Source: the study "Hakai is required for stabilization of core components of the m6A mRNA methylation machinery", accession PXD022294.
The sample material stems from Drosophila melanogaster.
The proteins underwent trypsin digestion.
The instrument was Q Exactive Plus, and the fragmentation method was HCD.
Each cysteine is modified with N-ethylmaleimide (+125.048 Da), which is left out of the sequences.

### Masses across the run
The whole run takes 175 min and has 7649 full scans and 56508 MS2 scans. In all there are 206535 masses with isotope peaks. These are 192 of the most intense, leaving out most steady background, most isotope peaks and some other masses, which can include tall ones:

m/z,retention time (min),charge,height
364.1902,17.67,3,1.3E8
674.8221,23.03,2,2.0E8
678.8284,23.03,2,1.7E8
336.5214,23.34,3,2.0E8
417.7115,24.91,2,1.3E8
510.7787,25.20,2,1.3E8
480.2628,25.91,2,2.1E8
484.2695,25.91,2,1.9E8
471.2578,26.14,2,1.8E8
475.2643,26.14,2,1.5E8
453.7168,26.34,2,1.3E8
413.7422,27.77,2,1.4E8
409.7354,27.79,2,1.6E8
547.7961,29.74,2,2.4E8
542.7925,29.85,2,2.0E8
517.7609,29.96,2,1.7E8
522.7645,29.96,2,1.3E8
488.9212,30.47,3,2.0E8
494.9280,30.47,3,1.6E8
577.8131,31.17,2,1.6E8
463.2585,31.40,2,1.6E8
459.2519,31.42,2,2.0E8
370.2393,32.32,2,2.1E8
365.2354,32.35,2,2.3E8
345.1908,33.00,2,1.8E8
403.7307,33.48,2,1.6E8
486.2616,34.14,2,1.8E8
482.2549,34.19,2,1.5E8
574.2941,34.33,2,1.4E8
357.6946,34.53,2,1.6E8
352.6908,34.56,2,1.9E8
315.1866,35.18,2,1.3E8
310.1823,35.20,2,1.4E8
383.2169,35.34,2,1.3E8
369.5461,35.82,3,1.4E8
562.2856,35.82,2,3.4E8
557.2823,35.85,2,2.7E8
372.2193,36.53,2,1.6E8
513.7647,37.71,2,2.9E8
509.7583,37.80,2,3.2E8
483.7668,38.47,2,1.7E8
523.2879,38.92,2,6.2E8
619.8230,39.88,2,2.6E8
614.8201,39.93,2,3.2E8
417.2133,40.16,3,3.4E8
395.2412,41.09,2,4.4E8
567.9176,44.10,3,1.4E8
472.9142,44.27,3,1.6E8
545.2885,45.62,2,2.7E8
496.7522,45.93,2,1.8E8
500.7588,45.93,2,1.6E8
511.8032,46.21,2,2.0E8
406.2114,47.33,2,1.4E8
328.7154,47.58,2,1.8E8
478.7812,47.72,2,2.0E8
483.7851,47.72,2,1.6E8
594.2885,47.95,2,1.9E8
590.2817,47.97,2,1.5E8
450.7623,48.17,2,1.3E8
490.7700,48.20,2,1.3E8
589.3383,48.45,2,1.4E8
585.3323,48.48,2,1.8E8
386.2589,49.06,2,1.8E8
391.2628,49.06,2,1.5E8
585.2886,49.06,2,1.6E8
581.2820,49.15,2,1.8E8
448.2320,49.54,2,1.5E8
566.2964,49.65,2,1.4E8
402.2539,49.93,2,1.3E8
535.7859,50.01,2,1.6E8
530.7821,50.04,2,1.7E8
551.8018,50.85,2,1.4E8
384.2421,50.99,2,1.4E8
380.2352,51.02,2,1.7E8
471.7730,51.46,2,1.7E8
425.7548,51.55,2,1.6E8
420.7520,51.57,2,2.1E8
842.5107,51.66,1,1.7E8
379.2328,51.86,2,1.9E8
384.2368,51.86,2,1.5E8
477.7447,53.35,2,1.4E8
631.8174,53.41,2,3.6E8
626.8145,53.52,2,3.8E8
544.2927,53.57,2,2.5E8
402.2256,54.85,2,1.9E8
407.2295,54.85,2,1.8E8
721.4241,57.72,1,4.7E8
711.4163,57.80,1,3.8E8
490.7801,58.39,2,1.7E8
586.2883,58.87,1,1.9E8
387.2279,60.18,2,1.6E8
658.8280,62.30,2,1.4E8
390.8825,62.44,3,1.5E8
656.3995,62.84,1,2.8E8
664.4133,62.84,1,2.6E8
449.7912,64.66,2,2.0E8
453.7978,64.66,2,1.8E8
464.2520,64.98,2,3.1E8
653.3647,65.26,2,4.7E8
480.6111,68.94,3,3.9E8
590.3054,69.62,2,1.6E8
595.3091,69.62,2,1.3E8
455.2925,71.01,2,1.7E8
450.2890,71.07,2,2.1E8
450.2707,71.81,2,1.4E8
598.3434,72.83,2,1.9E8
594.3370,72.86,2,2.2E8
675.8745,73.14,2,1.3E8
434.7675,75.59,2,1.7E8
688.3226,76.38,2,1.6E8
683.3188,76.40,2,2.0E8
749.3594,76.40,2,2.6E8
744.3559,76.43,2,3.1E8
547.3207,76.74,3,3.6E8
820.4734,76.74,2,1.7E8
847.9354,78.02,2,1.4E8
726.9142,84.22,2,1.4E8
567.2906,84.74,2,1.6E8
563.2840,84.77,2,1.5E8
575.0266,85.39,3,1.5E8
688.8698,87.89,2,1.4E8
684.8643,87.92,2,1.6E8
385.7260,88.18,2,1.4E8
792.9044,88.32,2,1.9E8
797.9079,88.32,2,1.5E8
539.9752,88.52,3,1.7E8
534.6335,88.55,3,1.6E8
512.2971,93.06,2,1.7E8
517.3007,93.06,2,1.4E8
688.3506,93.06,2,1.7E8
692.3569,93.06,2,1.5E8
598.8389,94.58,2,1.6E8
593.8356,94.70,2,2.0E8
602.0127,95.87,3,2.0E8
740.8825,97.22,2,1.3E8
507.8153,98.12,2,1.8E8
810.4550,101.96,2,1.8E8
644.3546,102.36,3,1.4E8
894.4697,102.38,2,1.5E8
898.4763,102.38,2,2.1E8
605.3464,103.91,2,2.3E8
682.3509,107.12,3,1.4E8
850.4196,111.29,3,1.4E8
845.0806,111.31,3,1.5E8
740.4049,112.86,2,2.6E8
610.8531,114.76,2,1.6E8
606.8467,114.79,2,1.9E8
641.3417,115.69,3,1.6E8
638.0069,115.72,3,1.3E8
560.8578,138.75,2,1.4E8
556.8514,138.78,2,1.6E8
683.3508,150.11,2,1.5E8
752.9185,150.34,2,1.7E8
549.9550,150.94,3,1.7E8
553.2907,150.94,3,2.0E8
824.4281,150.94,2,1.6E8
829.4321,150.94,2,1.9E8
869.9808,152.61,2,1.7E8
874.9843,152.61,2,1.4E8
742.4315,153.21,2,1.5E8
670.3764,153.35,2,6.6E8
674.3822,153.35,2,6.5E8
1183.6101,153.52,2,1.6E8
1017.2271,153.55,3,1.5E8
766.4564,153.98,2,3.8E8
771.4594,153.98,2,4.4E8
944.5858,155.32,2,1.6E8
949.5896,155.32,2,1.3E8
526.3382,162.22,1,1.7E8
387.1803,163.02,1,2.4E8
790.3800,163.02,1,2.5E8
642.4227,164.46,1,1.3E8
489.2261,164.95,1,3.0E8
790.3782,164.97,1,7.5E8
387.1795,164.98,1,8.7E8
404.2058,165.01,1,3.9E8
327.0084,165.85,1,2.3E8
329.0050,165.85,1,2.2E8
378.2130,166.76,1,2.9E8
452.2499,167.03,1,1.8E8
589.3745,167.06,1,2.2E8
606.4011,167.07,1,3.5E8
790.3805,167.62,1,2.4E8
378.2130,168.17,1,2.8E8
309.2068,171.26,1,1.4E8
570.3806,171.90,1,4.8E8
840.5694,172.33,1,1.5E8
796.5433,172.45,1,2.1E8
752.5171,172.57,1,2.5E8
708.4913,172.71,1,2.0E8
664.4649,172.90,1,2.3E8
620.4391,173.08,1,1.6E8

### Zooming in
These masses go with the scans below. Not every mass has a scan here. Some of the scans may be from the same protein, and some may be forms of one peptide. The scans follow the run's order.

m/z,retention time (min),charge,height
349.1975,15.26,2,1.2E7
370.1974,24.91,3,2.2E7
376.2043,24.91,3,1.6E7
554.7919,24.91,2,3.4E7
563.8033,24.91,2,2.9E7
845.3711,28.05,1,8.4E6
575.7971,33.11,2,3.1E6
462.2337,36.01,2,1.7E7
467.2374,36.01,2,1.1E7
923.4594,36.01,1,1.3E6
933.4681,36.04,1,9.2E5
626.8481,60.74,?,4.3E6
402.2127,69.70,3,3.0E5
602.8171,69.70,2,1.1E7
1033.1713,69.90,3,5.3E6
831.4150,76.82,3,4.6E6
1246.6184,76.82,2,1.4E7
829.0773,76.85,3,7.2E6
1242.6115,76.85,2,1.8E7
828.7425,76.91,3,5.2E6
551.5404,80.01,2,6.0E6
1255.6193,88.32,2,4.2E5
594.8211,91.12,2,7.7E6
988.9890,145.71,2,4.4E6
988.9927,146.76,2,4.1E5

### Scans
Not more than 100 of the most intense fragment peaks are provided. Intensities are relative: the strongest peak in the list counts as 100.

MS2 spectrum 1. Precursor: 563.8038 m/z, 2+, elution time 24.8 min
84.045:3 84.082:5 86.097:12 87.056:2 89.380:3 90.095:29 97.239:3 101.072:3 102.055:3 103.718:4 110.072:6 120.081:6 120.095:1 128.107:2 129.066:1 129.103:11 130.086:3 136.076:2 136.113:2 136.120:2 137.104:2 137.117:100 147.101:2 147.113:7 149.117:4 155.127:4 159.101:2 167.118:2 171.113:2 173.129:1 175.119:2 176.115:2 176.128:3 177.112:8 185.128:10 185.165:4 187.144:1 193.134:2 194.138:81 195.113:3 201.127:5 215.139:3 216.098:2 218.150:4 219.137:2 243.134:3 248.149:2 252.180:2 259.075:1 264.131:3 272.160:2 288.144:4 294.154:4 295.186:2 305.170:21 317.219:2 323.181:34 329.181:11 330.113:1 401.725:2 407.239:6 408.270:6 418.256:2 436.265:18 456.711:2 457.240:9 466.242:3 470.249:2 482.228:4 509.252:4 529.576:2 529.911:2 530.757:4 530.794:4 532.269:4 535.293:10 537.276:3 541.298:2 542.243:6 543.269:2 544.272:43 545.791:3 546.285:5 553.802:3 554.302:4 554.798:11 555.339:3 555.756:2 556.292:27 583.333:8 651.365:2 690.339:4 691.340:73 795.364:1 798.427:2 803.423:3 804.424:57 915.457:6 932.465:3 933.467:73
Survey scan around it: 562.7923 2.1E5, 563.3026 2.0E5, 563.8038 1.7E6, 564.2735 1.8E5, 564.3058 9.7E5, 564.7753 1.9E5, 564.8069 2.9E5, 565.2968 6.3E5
What each peak is:
194.14	b2
691.34	y6
933.47	y8
804.42	y7
544.27	y5
323.18	b3
305.17	b3-18
436.27	b4
86.10	Imm-L/I
554.80	prec-18(2+)
329.18	y3
185.13	y1
535.29	y9(2+)
457.24	y4
177.11	b2-17
583.33	b5
408.27	a4
915.46	y8-18
120.08	Imm-F
215.14	internal EL-28
555.34	a5
243.13	internal EL
84.05	Imm-E-18
176.13	b2-18
101.07	Imm-Q
102.06	Imm-E
167.12	y1-18
216.10	internal SQ
418.26	b4-18
272.16	y2
295.19	a3
798.43	b7
Matches:
#1 GK[Label:13C(6)15N(2)]ELFSQGSR[Label:13C(6)15N(4)] | 99%

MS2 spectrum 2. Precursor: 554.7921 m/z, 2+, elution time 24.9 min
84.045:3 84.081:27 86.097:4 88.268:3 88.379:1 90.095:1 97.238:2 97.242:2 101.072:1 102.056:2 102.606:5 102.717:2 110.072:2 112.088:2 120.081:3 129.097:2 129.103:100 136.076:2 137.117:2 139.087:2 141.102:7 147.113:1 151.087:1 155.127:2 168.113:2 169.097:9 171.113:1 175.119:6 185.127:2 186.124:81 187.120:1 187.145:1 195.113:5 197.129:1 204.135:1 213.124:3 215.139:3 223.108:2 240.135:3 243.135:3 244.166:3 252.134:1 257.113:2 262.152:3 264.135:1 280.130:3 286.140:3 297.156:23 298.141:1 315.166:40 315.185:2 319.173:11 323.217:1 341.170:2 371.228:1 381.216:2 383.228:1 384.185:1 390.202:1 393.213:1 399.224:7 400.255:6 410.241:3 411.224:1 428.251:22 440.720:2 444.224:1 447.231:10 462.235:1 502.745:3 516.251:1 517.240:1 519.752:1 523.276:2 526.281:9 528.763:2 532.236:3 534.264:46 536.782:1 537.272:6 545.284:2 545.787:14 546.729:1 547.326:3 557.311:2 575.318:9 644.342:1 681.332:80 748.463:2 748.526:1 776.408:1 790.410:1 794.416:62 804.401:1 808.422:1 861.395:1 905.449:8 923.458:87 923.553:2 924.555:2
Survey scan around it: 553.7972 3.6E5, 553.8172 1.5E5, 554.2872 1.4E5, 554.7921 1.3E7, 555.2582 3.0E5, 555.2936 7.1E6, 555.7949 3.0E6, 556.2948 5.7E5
What each peak is:
923.46	y8
186.12	b2
681.33	y6
794.42	y7
534.26	y5
315.17	b3
84.08	Imm-K-17
297.16	b3-18
428.25	b4
545.79	prec-18(2+)
319.17	y3
447.23	y4
169.10	b2-17
575.32	b5
526.28	y9(2+)
905.45	y8-18
400.26	a4
175.12	y1
86.10	Imm-L/I
120.08	Imm-F
262.15	y2
243.14	internal EL
215.14	internal EL-28
410.24	b4-18
547.33	a5
84.05	Imm-E-18
341.17	y6(2+)
168.11	b2-18
102.06	Imm-E
557.31	b5-18
112.09	Imm-R-17
411.22	b4-17
371.23	internal KEL
298.14	b3-17
790.41	b7
101.07	Imm-Q
462.24	y8(2+)
390.20	internal ELF
516.25	y5-18
644.34	b6-18
776.41	y7-18
517.24	y5-17
Matches:
#1 GKELFSQGSR | 99%

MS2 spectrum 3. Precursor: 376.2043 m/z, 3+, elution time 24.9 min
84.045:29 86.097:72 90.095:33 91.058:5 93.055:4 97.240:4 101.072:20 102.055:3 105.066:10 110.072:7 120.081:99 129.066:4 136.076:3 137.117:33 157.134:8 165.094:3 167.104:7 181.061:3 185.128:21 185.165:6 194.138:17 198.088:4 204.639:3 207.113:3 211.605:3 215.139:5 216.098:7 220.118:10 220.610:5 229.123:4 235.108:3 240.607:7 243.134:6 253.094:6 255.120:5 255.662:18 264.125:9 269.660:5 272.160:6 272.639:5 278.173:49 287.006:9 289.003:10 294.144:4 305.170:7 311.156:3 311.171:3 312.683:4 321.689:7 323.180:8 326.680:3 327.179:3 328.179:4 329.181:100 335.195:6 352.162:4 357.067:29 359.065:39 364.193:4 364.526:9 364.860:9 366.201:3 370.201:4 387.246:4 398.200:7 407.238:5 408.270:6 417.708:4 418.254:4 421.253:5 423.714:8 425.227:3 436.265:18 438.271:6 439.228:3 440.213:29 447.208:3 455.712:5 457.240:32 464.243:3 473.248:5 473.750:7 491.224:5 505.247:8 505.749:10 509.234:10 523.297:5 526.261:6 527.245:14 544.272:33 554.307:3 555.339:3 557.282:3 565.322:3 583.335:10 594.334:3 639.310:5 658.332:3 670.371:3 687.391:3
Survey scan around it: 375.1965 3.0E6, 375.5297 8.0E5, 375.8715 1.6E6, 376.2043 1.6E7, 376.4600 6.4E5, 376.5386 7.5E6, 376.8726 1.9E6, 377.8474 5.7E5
Same neutral mass as scan 1, at another charge and at about the same time. The peaks in common include that scan's b3, b4, b5, y1, y2, y3, y4 and y5.
What each peak is:
329.18	y3
120.08	Imm-F
86.10	Imm-L/I
544.27	y5
457.24	y4
440.21	y4-17
84.05	Imm-E-18
185.13	y1
101.07	Imm-Q
436.27	b4
194.14	b2
527.25	y5-17
583.34	b5
220.12	y4-18(2+)
264.13	y5-17(2+)
323.18	b3
305.17	b3-18
216.10	internal SQ
272.16	y2
243.13	internal EL
526.26	y5-18
408.27	a4
272.64	y5(2+)
215.14	internal EL-28
220.61	y4-17(2+)
198.09	internal SQ-18
229.12	y4(2+)
370.20	prec-18(3+)
418.25	b4-18
311.17	y3-18
207.11	internal FS-28
670.37	b6
439.23	y4-18
165.09	y3(2+)
326.68	b6-18(2+)
565.32	b5-18
555.34	a5
102.06	Imm-E
235.11	internal FS
Matches:
#1 GK[Label:13C(6)15N(2)]ELFSQGSR[Label:13C(6)15N(4)] | 99%

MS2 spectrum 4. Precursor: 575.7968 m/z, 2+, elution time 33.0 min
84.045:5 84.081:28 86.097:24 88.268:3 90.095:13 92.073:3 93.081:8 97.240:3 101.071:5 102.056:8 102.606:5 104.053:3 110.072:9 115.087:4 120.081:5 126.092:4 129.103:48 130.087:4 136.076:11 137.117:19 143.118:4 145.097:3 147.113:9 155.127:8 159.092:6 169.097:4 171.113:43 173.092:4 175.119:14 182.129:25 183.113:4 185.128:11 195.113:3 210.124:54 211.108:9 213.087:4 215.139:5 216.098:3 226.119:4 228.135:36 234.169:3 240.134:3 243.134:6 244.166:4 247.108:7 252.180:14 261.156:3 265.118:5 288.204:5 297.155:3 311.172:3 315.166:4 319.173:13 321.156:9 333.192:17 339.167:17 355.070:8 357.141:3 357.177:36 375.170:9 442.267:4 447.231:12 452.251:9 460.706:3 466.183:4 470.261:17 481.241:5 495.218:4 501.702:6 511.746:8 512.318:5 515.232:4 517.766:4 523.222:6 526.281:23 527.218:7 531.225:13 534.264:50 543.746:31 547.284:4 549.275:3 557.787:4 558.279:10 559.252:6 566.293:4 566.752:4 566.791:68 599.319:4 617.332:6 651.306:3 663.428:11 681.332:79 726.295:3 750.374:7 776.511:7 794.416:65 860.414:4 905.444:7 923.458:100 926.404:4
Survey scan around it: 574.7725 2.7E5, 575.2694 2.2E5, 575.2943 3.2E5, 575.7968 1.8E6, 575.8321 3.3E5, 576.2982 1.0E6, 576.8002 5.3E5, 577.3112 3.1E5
Against scan 2, the neutral mass is about 42.01 Da heavier. The peaks in common include that scan's y1, y3, y4, y5, y6, y7, y8 and y9(2+). Shifted by that mass: that scan's b2 to 228.14, b3 to 357.18, b4 to 470.26, b5 to 617.33.
What each peak is:
923.46	y8
681.33	y6
566.79	prec-18(2+)
794.42	y7
210.12	b2-18
534.26	y5
228.14	b2
357.18	b3
84.08	Imm-K-17
86.10	Imm-L/I
526.28	y9(2+)
339.17	b3-18
470.26	b4
175.12	y1
319.17	y3
447.23	y4
452.25	b4-18
211.11	b2-17
102.06	Imm-E
905.44	y8-18
617.33	b5
243.13	internal EL
120.08	Imm-F
215.14	internal EL-28
84.05	Imm-E-18
101.07	Imm-Q
599.32	b5-18
517.77	y9-17(2+)
442.27	a4
216.10	internal SQ
Matches:
#1 [Acetyl]-GKELFSQGSR | 85%
#2 none of these | 15%

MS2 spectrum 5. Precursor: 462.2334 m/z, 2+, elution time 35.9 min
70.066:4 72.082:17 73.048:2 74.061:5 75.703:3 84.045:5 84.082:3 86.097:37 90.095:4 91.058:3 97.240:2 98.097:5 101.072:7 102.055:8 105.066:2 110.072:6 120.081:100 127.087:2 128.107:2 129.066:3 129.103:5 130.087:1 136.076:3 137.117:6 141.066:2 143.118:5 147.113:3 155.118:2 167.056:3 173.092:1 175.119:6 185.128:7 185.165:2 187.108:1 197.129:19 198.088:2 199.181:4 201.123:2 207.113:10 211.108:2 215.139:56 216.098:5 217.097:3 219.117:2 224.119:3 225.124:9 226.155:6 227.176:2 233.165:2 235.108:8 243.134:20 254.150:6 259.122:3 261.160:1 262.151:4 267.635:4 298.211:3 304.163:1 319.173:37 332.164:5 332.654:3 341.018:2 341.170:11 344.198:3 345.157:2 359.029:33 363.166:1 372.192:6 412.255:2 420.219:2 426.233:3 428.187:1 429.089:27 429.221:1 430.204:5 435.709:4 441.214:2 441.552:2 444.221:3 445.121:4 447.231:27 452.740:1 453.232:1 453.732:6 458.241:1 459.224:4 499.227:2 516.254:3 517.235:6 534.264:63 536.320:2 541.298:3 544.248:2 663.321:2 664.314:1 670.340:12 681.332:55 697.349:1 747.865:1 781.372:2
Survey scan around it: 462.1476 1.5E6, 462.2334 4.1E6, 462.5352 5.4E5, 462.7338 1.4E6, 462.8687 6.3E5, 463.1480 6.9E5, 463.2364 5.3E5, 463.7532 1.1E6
Relative to scan 2, this peptide measures about 185.12 Da lighter. The peaks in common include that scan's y1, y2, y3, y4, y5, y6 and y6(2+). Moved by the same mass: that scan's b4 to 243.13 (b2 here).
What each peak is:
120.08	Imm-F
534.26	y5
215.14	a2
681.33	y6
319.17	y3
86.10	Imm-L/I
447.23	y4
243.13	b2
341.17	y6(2+)
207.11	internal FS-28
225.12	b2-18
102.06	a1
235.11	internal FS
101.07	Imm-Q
175.12	y1
372.19	b3-18
517.24	y5-17
84.05	Imm-E-18
332.16	y6-18(2+)
430.20	y4-17
216.10	internal SQ
459.22	b4-18
267.64	y5(2+)
262.15	y2
332.65	y6-17(2+)
217.10	internal FS-18
224.12	y4(2+)
259.12	y5-17(2+)
516.25	y5-18
233.17	internal LF-28
345.16	internal FSQ-18
198.09	internal SQ-18
663.32	y6-18
261.16	internal LF
453.23	prec-18(2+)
429.22	y4-18
363.17	internal FSQ
Matches:
#1 ELFSQGSR | 99%

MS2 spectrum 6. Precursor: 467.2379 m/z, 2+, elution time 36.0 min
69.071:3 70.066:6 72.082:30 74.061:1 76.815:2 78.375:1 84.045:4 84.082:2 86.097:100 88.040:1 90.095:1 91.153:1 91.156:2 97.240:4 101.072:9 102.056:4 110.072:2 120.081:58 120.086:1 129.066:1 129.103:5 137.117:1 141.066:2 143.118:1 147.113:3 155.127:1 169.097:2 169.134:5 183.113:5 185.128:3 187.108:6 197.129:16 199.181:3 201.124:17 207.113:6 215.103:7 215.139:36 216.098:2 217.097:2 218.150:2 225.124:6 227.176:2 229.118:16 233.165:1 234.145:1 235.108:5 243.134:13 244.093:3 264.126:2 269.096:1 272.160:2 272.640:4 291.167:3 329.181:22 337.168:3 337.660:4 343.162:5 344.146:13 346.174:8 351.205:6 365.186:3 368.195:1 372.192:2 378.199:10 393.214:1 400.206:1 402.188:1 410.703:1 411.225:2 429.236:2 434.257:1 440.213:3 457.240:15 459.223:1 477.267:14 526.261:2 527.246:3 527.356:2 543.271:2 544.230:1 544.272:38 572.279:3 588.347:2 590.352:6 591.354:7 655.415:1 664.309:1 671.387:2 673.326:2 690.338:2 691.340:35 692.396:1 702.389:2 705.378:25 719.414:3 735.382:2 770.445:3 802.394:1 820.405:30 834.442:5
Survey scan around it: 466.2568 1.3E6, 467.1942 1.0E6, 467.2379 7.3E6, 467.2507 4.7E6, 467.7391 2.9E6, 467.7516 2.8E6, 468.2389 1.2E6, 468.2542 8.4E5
Relative to scan 5, this peptide measures about 10.01 Da heavier. Shared peaks include scan 5's b2. Shifted by that mass: that scan's y1 to 185.13, y2 to 272.16, y3 to 329.18, y4 to 457.24, y5 to 544.27.
What each peak is:
86.10	Imm-L/I
120.08	Imm-F
544.27	y5
215.14	a2
691.34	y6
329.18	y3
457.24	y4
243.13	b2
101.07	Imm-Q
346.17	y6(2+)
207.11	internal FS-28
225.12	b2-18
235.11	internal FS
84.05	Imm-E-18
102.06	a1
272.64	y5(2+)
337.66	y6-17(2+)
337.17	y6-18(2+)
440.21	y4-17
185.13	y1
527.25	y5-17
372.19	b3-18
216.10	internal SQ
673.33	y6-18
526.26	y5-18
272.16	y2
264.13	y5-17(2+)
217.10	internal FS-18
459.22	b4-18
Matches:
#1 ELFSQGSR[Label:13C(6)15N(4)] | 99%

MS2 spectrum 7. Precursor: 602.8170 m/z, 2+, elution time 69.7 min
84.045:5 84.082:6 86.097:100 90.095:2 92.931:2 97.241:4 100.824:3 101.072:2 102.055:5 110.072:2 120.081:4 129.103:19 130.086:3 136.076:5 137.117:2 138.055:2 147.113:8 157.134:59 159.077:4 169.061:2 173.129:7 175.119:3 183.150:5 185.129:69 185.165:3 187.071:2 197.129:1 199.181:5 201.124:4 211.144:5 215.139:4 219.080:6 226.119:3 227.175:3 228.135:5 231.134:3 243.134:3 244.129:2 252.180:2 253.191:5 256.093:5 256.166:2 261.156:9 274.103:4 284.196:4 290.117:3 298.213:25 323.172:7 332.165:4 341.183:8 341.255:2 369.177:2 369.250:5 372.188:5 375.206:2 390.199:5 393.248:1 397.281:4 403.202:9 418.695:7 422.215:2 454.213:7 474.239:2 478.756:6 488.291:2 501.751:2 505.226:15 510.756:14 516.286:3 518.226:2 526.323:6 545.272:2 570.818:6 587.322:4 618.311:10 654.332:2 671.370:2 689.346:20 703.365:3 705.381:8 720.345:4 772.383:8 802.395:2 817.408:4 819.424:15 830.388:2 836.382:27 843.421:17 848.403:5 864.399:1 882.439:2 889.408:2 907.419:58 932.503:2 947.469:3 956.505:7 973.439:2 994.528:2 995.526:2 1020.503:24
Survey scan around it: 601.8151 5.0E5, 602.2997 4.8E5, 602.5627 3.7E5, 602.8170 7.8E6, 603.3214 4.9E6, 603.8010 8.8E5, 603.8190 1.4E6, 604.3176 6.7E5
What each peak is:
86.10	Imm-L/I
185.13	b2
157.13	a2
907.42	y8
836.38	y7
298.21	b3
1020.50	y9
689.35	y6
129.10	y1-18
843.42	y8-64
505.23	y4
510.76	y9(2+)
618.31	y5
403.20	internal IAM[Oxidation]A
261.16	y2
772.38	y7-64
147.11	y1
454.21	y8(2+)
418.70	y7(2+)
956.51	y9-64
478.76	y9-64(2+)
84.08	Imm-K-17
570.82	prec-64(2+)
219.08	internal AM[Oxidation]
369.25	b4
84.05	Imm-E-18
390.20	y3
372.19	y3-18
102.06	Imm-E
199.18	internal LI-28
587.32	b6
332.17	internal IAM[Oxidation]
516.29	b5
290.12	internal AM[Oxidation]A
227.18	internal LI
130.09	y1-17
889.41	y8-18
341.26	a4
244.13	y2-17
488.29	a5
995.53	b10-64 iso1
422.22	y8-64(2+)
994.53	b10-64
501.75	y9-18(2+)
Matches:
#1 ALIAM[Oxidation]ALDENK | 99%

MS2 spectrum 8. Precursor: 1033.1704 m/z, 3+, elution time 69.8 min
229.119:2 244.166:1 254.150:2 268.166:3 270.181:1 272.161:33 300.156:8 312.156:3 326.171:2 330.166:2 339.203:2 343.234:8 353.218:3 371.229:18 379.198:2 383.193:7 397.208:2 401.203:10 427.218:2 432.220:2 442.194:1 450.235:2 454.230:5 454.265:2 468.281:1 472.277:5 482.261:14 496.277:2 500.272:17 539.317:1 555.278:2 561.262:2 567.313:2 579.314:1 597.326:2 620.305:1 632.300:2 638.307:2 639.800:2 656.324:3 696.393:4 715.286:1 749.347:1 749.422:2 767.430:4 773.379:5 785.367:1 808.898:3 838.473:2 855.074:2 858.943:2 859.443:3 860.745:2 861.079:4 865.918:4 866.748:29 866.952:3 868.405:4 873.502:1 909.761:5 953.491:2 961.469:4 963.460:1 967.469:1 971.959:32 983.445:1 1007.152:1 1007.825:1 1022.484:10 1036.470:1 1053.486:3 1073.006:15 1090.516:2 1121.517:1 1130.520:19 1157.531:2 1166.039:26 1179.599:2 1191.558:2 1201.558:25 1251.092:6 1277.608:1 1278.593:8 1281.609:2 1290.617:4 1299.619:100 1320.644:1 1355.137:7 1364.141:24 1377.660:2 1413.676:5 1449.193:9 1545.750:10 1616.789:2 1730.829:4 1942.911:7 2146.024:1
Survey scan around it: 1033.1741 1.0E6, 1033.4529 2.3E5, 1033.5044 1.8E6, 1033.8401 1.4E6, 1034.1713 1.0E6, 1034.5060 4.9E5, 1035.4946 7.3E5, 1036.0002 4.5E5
What each peak is:
1299.62	y26(2+)
272.16	b3
971.96	y19(2+)
1166.04	y23(2+)
1201.56	y24(2+)
1364.14	y27(2+)
1130.52	y22(2+)
371.23	b4
500.27	b5
1073.01	y21(2+)
482.26	b5-18
1022.48	y20(2+)
1545.75	y15
1449.19	y29(2+)
343.23	a4
1278.59	y12
300.16	internal AVE
1355.14	y27-18(2+)
1942.91	y19
1251.09	y25(2+)
773.38	y15(2+)
472.28	a5
1413.68	y28(2+)
454.23	internal PVAAD
1730.83	y17
961.47	y9
767.43	b8
1290.62	y26-18(2+)
696.39	b7
865.92	y17(2+)
268.17	internal PVA
353.22	b4-18
808.90	y16(2+)
229.12	internal VE
632.30	y5
838.47	b9
597.33	b6
639.80	y12(2+)
254.15	b3-18
339.20	internal PVAA
1377.66	y13
749.42	b8-18
326.17	internal VEP
1191.56	y11
432.22	y3
953.49	b10
1616.79	y16
1157.53	y23-17(2+)
561.26	y4
555.28	internal PVAADT
397.21	internal AVEP
1090.52	y10
244.17	a3
1121.52	y22-18(2+)
579.31	b6-18
270.18	internal VAV
Matches:
#1 TVAVEPVAADTTPDNAPAVSTEGSGKAEQER | 99%

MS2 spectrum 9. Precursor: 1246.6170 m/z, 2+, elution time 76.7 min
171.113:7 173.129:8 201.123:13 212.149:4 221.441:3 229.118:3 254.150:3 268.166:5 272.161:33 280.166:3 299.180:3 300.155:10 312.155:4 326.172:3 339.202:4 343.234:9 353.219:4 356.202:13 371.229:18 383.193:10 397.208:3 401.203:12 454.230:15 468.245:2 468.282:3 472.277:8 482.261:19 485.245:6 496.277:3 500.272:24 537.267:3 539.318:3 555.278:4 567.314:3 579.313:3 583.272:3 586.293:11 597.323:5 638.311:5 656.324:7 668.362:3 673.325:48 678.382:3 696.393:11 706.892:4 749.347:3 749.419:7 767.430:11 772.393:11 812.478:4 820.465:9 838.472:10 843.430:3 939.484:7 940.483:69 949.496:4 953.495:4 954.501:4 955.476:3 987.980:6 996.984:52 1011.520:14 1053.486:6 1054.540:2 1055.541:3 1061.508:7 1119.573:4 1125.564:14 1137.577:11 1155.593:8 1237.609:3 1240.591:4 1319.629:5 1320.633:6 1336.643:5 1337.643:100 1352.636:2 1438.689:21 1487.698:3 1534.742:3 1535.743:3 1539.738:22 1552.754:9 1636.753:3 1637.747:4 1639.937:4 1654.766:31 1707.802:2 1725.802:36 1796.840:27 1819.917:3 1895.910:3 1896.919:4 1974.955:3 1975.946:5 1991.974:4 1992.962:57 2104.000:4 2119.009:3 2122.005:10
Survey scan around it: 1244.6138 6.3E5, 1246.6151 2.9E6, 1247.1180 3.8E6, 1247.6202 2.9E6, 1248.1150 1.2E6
Against scan 8, the neutral mass is about 605.27 Da lighter. Recurring here: scan 8's b3, b4, b5, b6, b7, b8, b9 and b10. Shifted by that mass: scan 8's y9 to 356.20 (y4 here), y10 to 485.25 (y5 here), y11 to 586.29 (y6 here), y12 to 673.33 (y7 here), y13 to 772.39 (y8 here).
What each peak is:
1337.64	y14
940.48	y10
1992.96	y21
996.98	y21(2+)
673.33	y7
1725.80	y18
272.16	b3
1654.77	y17
1796.84	y19
500.27	b5
1539.74	y16
1438.69	y15
482.26	b5-18
371.23	b4
454.23	internal PVAAD
1125.56	y12
1011.52	y11
356.20	y4
201.12	b2
1137.58	b12-18
772.39	y8
586.29	y6
696.39	b7
767.43	b8
300.16	internal AVE
838.47	b9
2122.01	y22
1552.75	b16
343.23	a4
1155.59	b12
173.13	a2
472.28	a5
1061.51	y22(2+)
171.11	internal VA
749.42	b8-18
1320.63	y14-18 iso1
987.98	y21-18(2+)
485.25	y5
597.32	b6
268.17	internal PVA
1975.95	y21-17
1319.63	y14-18
1637.75	y17-17
954.50	b10 iso1
212.15	y2
953.50	b10
1896.92	y20 iso1
339.20	internal PVAA
555.28	internal PVAADT
2104.00	y22-18
353.22	b4-18
1240.59	y13
1974.96	y21-18
229.12	internal VE
1535.74	b16-18 iso1
1819.92	b19
579.31	b6-18
397.21	internal AVEP
299.18	y3
1895.91	y20
678.38	b7-18
1534.74	b16-18
1055.54	b11 iso1
1237.61	prec-18(2+)
254.15	b3-18
326.17	internal VEP
1636.75	y17-18
2119.01	b22-18
843.43	y9
1054.54	b11
1707.80	y18-18
Matches:
#1 TVAVEPVAADTTPDNAPAVSTEGSGK[Label:13C(6)15N(2)] | 99%

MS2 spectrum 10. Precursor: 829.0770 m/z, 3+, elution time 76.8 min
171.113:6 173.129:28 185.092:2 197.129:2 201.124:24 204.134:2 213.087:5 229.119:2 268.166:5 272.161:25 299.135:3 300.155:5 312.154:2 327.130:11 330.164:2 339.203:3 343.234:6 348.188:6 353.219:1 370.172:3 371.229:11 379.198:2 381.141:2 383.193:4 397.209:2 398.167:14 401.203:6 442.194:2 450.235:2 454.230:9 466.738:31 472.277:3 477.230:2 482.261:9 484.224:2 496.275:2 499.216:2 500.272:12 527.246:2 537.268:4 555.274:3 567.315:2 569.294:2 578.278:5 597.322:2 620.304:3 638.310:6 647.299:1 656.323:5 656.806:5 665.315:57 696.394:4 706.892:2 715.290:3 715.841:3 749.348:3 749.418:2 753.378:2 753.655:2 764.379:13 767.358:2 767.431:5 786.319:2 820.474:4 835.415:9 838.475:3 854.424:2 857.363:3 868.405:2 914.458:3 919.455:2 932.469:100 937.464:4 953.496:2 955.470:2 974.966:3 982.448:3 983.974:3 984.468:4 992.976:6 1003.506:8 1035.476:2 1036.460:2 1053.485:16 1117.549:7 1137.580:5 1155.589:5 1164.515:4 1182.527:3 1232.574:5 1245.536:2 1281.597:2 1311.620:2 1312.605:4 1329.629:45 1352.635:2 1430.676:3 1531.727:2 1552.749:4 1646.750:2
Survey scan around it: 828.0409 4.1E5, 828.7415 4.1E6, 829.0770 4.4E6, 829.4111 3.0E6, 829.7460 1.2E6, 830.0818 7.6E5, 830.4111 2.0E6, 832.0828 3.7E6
What each peak is:
932.47	y10
665.32	y7
1329.63	y14
466.74	y10(2+)
173.13	a2
272.16	b3
201.12	b2
398.17	internal PDNA
764.38	y8
500.27	b5
327.13	internal PDN
371.23	b4
454.23	internal PVAAD
835.42	y9
482.26	b5-18
1003.51	y11
1117.55	y12
992.98	y21(2+)
348.19	y4
343.23	a4
171.11	internal VA
1137.58	b12-18
268.17	internal PVA
578.28	y6
213.09	internal PD
1155.59	b12
767.43	b8
300.16	internal AVE
1232.57	y13
656.81	y14-17(2+)
1312.61	y14-17
696.39	b7
984.47	y21-17(2+)
1552.75	b16
715.84	y15(2+)
838.48	b9
472.28	a5
914.46	y10-18
339.20	internal PVAA
1430.68	y15
555.27	internal PVAADT
983.97	y21-18(2+)
953.50	b10
204.13	y2
1646.75	y17
749.42	b8-18
477.23	y5
197.13	internal PV
185.09	internal PD-28
597.32	b6
229.12	internal VE
397.21	internal AVEP
1531.73	y16
1311.62	y14-18
353.22	b4-18
647.30	y7-18
Matches:
#1 TVAVEPVAADTTPDNAPAVSTEGSGK with an M+1 precursor | 99%

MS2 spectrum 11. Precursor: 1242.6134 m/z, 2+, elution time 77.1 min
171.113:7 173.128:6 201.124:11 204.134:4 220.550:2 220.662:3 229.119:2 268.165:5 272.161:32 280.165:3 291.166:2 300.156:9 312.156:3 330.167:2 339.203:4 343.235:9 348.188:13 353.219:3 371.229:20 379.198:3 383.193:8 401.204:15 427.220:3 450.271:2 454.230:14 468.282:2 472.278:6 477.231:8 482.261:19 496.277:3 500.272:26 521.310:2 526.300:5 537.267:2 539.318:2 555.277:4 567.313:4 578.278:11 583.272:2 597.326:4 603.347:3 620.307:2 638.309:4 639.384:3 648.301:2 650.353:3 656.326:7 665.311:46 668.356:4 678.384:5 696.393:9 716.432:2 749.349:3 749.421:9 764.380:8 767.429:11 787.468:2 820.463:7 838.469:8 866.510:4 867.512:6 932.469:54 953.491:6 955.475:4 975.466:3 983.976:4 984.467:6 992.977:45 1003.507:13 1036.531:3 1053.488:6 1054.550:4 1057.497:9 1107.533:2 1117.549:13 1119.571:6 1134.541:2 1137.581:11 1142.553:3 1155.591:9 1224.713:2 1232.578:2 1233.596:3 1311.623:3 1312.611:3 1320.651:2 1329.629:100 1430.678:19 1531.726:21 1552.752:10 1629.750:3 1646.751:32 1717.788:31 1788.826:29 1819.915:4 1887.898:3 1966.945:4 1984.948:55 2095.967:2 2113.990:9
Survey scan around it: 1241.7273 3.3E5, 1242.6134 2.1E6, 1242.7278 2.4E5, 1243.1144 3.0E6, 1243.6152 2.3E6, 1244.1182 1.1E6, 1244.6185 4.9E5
Relative to scan 9, this peptide measures about 8.01 Da lighter. Shared peaks include scan 9's b7, b8, b9, b10, b11, b12, b16 and b19. Shifted by that mass: scan 9's y3 to 291.17, y4 to 348.19, y5 to 477.23, y6 to 578.28, y7 to 665.31.
What each peak is:
1329.63	y14
1984.95	y21
932.47	y10
665.31	y7
992.98	y21(2+)
1646.75	y17
272.16	b3
1717.79	y18
1788.83	y19
500.27	b5
1531.73	y16
371.23	b4
1430.68	y15
482.26	b5-18
454.23	internal PVAAD
1117.55	y12
1003.51	y11
348.19	y4
201.12	b2
767.43	b8
1137.58	b12-18
578.28	y6
1552.75	b16
749.42	b8-18
300.16	internal AVE
696.39	b7
1155.59	b12
1057.50	y22(2+)
343.24	a4
2113.99	y22
764.38	y8
477.23	y5
838.47	b9
820.46	b9-18
171.11	internal VA
984.47	y21-17(2+)
173.13	a2
953.49	b10
472.28	a5
678.38	b7-18
268.17	internal PVA
1966.95	y21-18
1054.55	b11
339.20	internal PVAA
555.28	internal PVAADT
597.33	b6
1819.92	b19
204.13	y2
983.98	y21-18(2+)
353.22	b4-18
1887.90	y20
1312.61	y14-17
1233.60	prec-18(2+)
1311.62	y14-18
1142.55	y24(2+)
1036.53	b11-18
2095.97	y22-18
1232.58	y13
229.12	internal VE
291.17	y3
Matches:
#1 TVAVEPVAADTTPDNAPAVSTEGSGK | 99%

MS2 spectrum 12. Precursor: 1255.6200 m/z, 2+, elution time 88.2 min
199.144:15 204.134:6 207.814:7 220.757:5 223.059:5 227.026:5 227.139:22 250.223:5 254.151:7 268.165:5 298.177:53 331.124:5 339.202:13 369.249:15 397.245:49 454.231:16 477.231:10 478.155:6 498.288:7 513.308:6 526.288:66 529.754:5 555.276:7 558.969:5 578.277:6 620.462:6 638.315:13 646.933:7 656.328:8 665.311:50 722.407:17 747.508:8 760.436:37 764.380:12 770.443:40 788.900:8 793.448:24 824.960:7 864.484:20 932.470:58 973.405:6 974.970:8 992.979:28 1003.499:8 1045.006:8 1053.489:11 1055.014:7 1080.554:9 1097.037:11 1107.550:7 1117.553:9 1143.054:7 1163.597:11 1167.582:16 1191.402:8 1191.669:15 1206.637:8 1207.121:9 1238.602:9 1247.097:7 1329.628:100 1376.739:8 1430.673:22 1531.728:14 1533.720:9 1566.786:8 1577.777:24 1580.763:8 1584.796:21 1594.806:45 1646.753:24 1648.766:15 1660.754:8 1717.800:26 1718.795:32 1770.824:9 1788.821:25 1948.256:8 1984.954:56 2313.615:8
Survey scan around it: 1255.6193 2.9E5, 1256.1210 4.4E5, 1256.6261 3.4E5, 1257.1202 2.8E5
Against scan 11, this peptide measures about 26.01 Da heavier. Recurring here: scan 11's y14, y15, y16, y17, y18, y19, y21 and y21(2+). Moved by the same mass: that scan's b2 to 227.14, b3 to 298.18, b4 to 397.25, b5 to 526.29, b7 to 722.41.
What each peak is:
1329.63	y14
526.29	b5
932.47	y10
1984.95	y21
298.18	b3
665.31	y7
397.25	b4
1718.80	y18 iso1
992.98	y21(2+)
1717.80	y18
1788.82	y19
793.45	b8
1646.75	y17
227.14	b2
1430.67	y15
864.48	b9
722.41	b7
454.23	internal PVAAD
369.25	a4
199.14	a2
1531.73	y16
339.20	internal PVAA
764.38	y8
1163.60	b12-18
477.23	y5
1117.55	y12
1770.82	y19-18
1080.55	b11
1003.50	y11
1247.10	prec-17(2+)
555.28	internal PVAADT
204.13	y2
578.28	y6
331.12	internal EGSG
268.17	internal PVA
Matches:
#1 [Delta:H(2)C(2)]-TVAVEPVAADTTPDNAPAVSTEGSGK | 90%

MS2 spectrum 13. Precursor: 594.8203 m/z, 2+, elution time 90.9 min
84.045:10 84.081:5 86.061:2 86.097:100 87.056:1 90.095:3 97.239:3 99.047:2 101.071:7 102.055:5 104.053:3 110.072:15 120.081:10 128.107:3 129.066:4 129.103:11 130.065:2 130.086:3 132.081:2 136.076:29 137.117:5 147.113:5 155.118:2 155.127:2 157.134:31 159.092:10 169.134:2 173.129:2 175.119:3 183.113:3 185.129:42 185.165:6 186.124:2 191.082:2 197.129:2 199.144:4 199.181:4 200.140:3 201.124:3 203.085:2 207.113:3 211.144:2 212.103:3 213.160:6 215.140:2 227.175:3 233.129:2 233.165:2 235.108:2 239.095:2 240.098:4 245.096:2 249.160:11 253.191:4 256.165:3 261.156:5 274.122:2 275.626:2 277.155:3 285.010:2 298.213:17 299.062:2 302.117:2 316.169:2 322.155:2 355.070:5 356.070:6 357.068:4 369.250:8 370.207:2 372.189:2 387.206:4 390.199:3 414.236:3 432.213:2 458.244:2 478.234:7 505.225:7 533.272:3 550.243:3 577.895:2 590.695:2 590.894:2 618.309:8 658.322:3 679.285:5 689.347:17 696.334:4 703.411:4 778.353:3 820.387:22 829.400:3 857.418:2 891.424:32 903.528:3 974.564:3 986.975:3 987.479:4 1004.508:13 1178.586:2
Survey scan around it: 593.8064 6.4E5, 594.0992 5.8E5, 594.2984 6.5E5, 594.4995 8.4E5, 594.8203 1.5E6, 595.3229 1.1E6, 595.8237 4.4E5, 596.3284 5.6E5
Against scan 7, this peptide measures about 15.99 Da lighter. Recurring here: scan 7's b3, b4, y1, y2, y3, y4, y5 and y6. Moved by the same mass: that scan's y7 to 820.39, y8 to 891.42, y9 to 1004.51.
What each peak is:
86.10	Imm-L/I
185.13	b2
891.42	y8
157.13	a2
820.39	y7
298.21	b3
689.35	y6
1004.51	y9
129.10	y1-18
84.05	Imm-E-18
618.31	y5
369.25	b4
505.23	y4
147.11	y1
261.16	y2
102.06	Imm-E
84.08	Imm-K-17
199.18	internal LI-28
987.48	y9-17
387.21	internal IAMA
227.18	internal LI
130.09	y1-17
104.05	Imm-M
390.20	y3
274.12	internal AMA
316.17	internal IAM
372.19	y3-18
203.09	internal AM
87.06	Imm-N
Matches:
#1 ALIAMALDENK | 99%

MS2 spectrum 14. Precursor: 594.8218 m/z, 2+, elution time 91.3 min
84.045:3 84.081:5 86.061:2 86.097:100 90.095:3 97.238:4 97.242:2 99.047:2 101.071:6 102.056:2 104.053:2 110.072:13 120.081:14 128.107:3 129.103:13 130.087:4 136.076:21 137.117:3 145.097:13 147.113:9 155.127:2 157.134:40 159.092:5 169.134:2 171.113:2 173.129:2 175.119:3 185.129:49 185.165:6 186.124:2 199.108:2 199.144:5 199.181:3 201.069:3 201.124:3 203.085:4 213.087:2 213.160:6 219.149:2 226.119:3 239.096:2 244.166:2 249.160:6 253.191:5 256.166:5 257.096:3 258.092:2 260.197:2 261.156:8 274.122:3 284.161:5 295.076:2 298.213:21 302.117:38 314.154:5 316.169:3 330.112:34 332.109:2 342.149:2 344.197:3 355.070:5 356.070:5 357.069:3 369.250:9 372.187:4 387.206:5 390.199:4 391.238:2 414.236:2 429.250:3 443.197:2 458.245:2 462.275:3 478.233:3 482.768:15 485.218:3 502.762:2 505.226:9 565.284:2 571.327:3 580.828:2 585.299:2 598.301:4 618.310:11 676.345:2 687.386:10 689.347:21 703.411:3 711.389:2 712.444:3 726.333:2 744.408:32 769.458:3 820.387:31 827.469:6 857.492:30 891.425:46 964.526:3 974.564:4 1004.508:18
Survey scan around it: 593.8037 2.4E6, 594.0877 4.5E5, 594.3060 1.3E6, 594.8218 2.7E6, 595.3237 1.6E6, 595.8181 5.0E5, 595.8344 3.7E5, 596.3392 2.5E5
Same precursor as scan 13 and at about the same time. The peaks in common include scan 13's y2, y3, y4, y5, y6, y7, y8 and y9.
What each peak is:
86.10	Imm-L/I
185.13	b2
891.43	y8
157.13	a2
820.39	y7
689.35	y6
298.21	b3
1004.51	y9
129.10	y1-18
618.31	y5
147.11	y1
369.25	b4
505.23	y4
261.16	y2
387.21	internal IAMA
84.08	Imm-K-17
390.20	y3
372.19	y3-18
130.09	y1-17
203.09	internal AM
316.17	internal IAM
84.05	Imm-E-18
274.12	internal AMA
571.33	b6
429.25	internal LIAM
104.05	Imm-M
102.06	Imm-E
502.76	y9(2+)
Matches:
#1 ALIAMALDENK | 99%

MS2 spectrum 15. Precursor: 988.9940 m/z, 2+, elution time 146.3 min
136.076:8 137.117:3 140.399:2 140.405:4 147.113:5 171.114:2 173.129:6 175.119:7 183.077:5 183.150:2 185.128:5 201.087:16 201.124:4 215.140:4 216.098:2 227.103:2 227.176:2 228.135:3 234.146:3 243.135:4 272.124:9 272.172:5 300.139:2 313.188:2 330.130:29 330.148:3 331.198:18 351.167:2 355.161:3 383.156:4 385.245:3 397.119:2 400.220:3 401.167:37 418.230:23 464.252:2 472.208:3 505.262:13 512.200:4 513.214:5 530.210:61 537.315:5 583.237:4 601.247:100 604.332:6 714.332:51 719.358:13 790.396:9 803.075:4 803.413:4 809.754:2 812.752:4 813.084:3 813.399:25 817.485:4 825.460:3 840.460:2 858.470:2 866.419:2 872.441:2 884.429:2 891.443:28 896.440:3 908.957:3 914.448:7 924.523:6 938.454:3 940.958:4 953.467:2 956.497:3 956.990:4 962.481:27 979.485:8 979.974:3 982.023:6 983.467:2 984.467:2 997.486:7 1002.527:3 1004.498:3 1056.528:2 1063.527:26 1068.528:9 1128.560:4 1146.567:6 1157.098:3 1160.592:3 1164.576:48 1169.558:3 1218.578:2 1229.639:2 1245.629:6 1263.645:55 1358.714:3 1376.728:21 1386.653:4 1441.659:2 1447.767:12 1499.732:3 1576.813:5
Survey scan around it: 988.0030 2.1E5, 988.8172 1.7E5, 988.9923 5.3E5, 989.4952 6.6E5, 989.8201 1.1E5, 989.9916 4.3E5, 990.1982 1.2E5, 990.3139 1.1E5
What each peak is:
601.25	b6
530.21	b5
1263.65	y13
714.33	b7
1164.58	y12
401.17	b4
330.13	b3
891.44	y9
962.48	y10
1063.53	y11
813.40	b8
418.23	y4
1376.73	y14
331.20	y3
201.09	b2
719.36	y7
505.26	y5
1447.77	y15
790.40	y8
1068.53	b11-18
272.12	internal AEA
997.49	b10-18
914.45	b9
1245.63	y13-18
1146.57	y12-18
604.33	y6
173.13	internal VT-28
185.13	internal AI
183.08	b2-18
147.11	y1
1576.81	y16
201.12	internal VT
383.16	b4-18
512.20	b5-18
583.24	b6-18
979.97	prec-18(2+)
385.25	internal AIVT
896.44	b9-18
234.15	y2
1358.71	y14-18
400.22	y4-18
313.19	y3-18
Matches:
#1 [Acetyl]-SAEAEAIVTTATADVSSPSK | 99%

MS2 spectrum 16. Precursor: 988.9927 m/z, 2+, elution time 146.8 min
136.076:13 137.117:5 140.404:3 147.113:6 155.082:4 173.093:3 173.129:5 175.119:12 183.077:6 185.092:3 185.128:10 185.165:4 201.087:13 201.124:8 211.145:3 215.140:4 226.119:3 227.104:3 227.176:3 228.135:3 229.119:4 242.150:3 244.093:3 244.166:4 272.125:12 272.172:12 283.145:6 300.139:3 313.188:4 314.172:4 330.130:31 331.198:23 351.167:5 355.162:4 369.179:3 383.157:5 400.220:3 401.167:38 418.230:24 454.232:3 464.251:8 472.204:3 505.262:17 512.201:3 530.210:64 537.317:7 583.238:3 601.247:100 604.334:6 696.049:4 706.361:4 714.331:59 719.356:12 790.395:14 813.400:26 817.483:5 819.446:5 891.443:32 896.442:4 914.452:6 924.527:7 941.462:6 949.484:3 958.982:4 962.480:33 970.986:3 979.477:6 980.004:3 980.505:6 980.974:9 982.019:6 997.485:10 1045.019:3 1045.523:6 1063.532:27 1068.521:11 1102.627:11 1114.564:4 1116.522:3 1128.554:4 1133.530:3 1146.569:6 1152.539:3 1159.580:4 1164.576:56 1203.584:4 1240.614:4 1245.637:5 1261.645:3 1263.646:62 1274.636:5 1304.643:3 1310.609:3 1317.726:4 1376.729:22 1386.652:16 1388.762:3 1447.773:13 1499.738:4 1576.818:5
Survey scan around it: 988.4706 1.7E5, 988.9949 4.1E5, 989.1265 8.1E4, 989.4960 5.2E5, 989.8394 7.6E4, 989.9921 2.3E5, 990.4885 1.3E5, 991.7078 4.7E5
The same precursor as scan 15 and at about the same time. Recurring here: scan 15's y9, y10, y11, y12, y13, y14, y15 and y16.
What each peak is:
601.25	b6
530.21	b5
1263.65	y13
714.33	b7
1164.58	y12
401.17	b4
962.48	y10
891.44	y9
330.13	b3
1063.53	y11
813.40	b8
418.23	y4
331.20	y3
1376.73	y14
505.26	y5
790.40	y8
1447.77	y15
201.09	b2
272.13	internal AEA
719.36	y7
1068.52	b11-18
185.13	internal AI
997.49	b10-18
201.12	internal VT
147.11	y1
183.08	b2-18
914.45	b9
604.33	y6
1045.52	y11-18
1146.57	y12-18
1245.64	y13-18
173.13	internal VT-28
383.16	b4-18
1576.82	y16
313.19	y3-18
896.44	b9-18
1240.61	b13-18
314.17	y3-17
512.20	b5-18
583.24	b6-18
185.09	internal SP
173.09	a2
400.22	y4-18
Matches:
#1 [Acetyl]-SAEAEAIVTTATADVSSPSK | 99%

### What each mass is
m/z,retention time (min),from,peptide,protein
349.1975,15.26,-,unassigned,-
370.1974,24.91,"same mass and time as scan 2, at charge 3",GKELFSQGSR,Nasp
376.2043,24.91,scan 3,GK[Label:13C(6)15N(2)]ELFSQGSR[Label:13C(6)15N(4)],Nasp
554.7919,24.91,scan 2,GKELFSQGSR,Nasp
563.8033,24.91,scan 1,GK[Label:13C(6)15N(2)]ELFSQGSR[Label:13C(6)15N(4)],Nasp
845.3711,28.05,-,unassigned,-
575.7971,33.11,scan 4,[Acetyl]-GKELFSQGSR,Nasp
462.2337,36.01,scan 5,ELFSQGSR,Nasp
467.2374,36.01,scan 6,ELFSQGSR[Label:13C(6)15N(4)],Nasp
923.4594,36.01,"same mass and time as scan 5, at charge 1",ELFSQGSR,Nasp
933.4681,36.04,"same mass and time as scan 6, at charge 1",ELFSQGSR[Label:13C(6)15N(4)],Nasp
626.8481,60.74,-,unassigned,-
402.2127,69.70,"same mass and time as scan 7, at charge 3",ALIAM[Oxidation]ALDENK,Nasp
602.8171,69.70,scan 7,ALIAM[Oxidation]ALDENK,Nasp
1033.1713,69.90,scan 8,TVAVEPVAADTTPDNAPAVSTEGSGKAEQER,Nasp
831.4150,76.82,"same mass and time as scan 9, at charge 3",TVAVEPVAADTTPDNAPAVSTEGSGK[Label:13C(6)15N(2)],Nasp
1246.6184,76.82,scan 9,TVAVEPVAADTTPDNAPAVSTEGSGK[Label:13C(6)15N(2)],Nasp
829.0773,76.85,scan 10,TVAVEPVAADTTPDNAPAVSTEGSGK with an M+1 precursor,Nasp
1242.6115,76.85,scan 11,TVAVEPVAADTTPDNAPAVSTEGSGK,Nasp
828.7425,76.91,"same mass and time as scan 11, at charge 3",TVAVEPVAADTTPDNAPAVSTEGSGK,Nasp
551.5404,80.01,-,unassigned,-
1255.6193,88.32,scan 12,[Delta:H(2)C(2)]-TVAVEPVAADTTPDNAPAVSTEGSGK,Nasp
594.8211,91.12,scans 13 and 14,ALIAMALDENK,Nasp
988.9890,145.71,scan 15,[Acetyl]-SAEAEAIVTTATADVSSPSK,Nasp
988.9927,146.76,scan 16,[Acetyl]-SAEAEAIVTTATADVSSPSK,Nasp

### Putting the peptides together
- Scans 1, 2, 3, 4, 5, 6, 7, 8, 9, 10, 11, 12, 13, 14, 15 and 16: 6 peptides of Nuclear autoantigenic sperm protein homolog (Nasp, Q9I7K6). These scans cover residues 2-52, 59-68 and 110-120 of its 492 residues.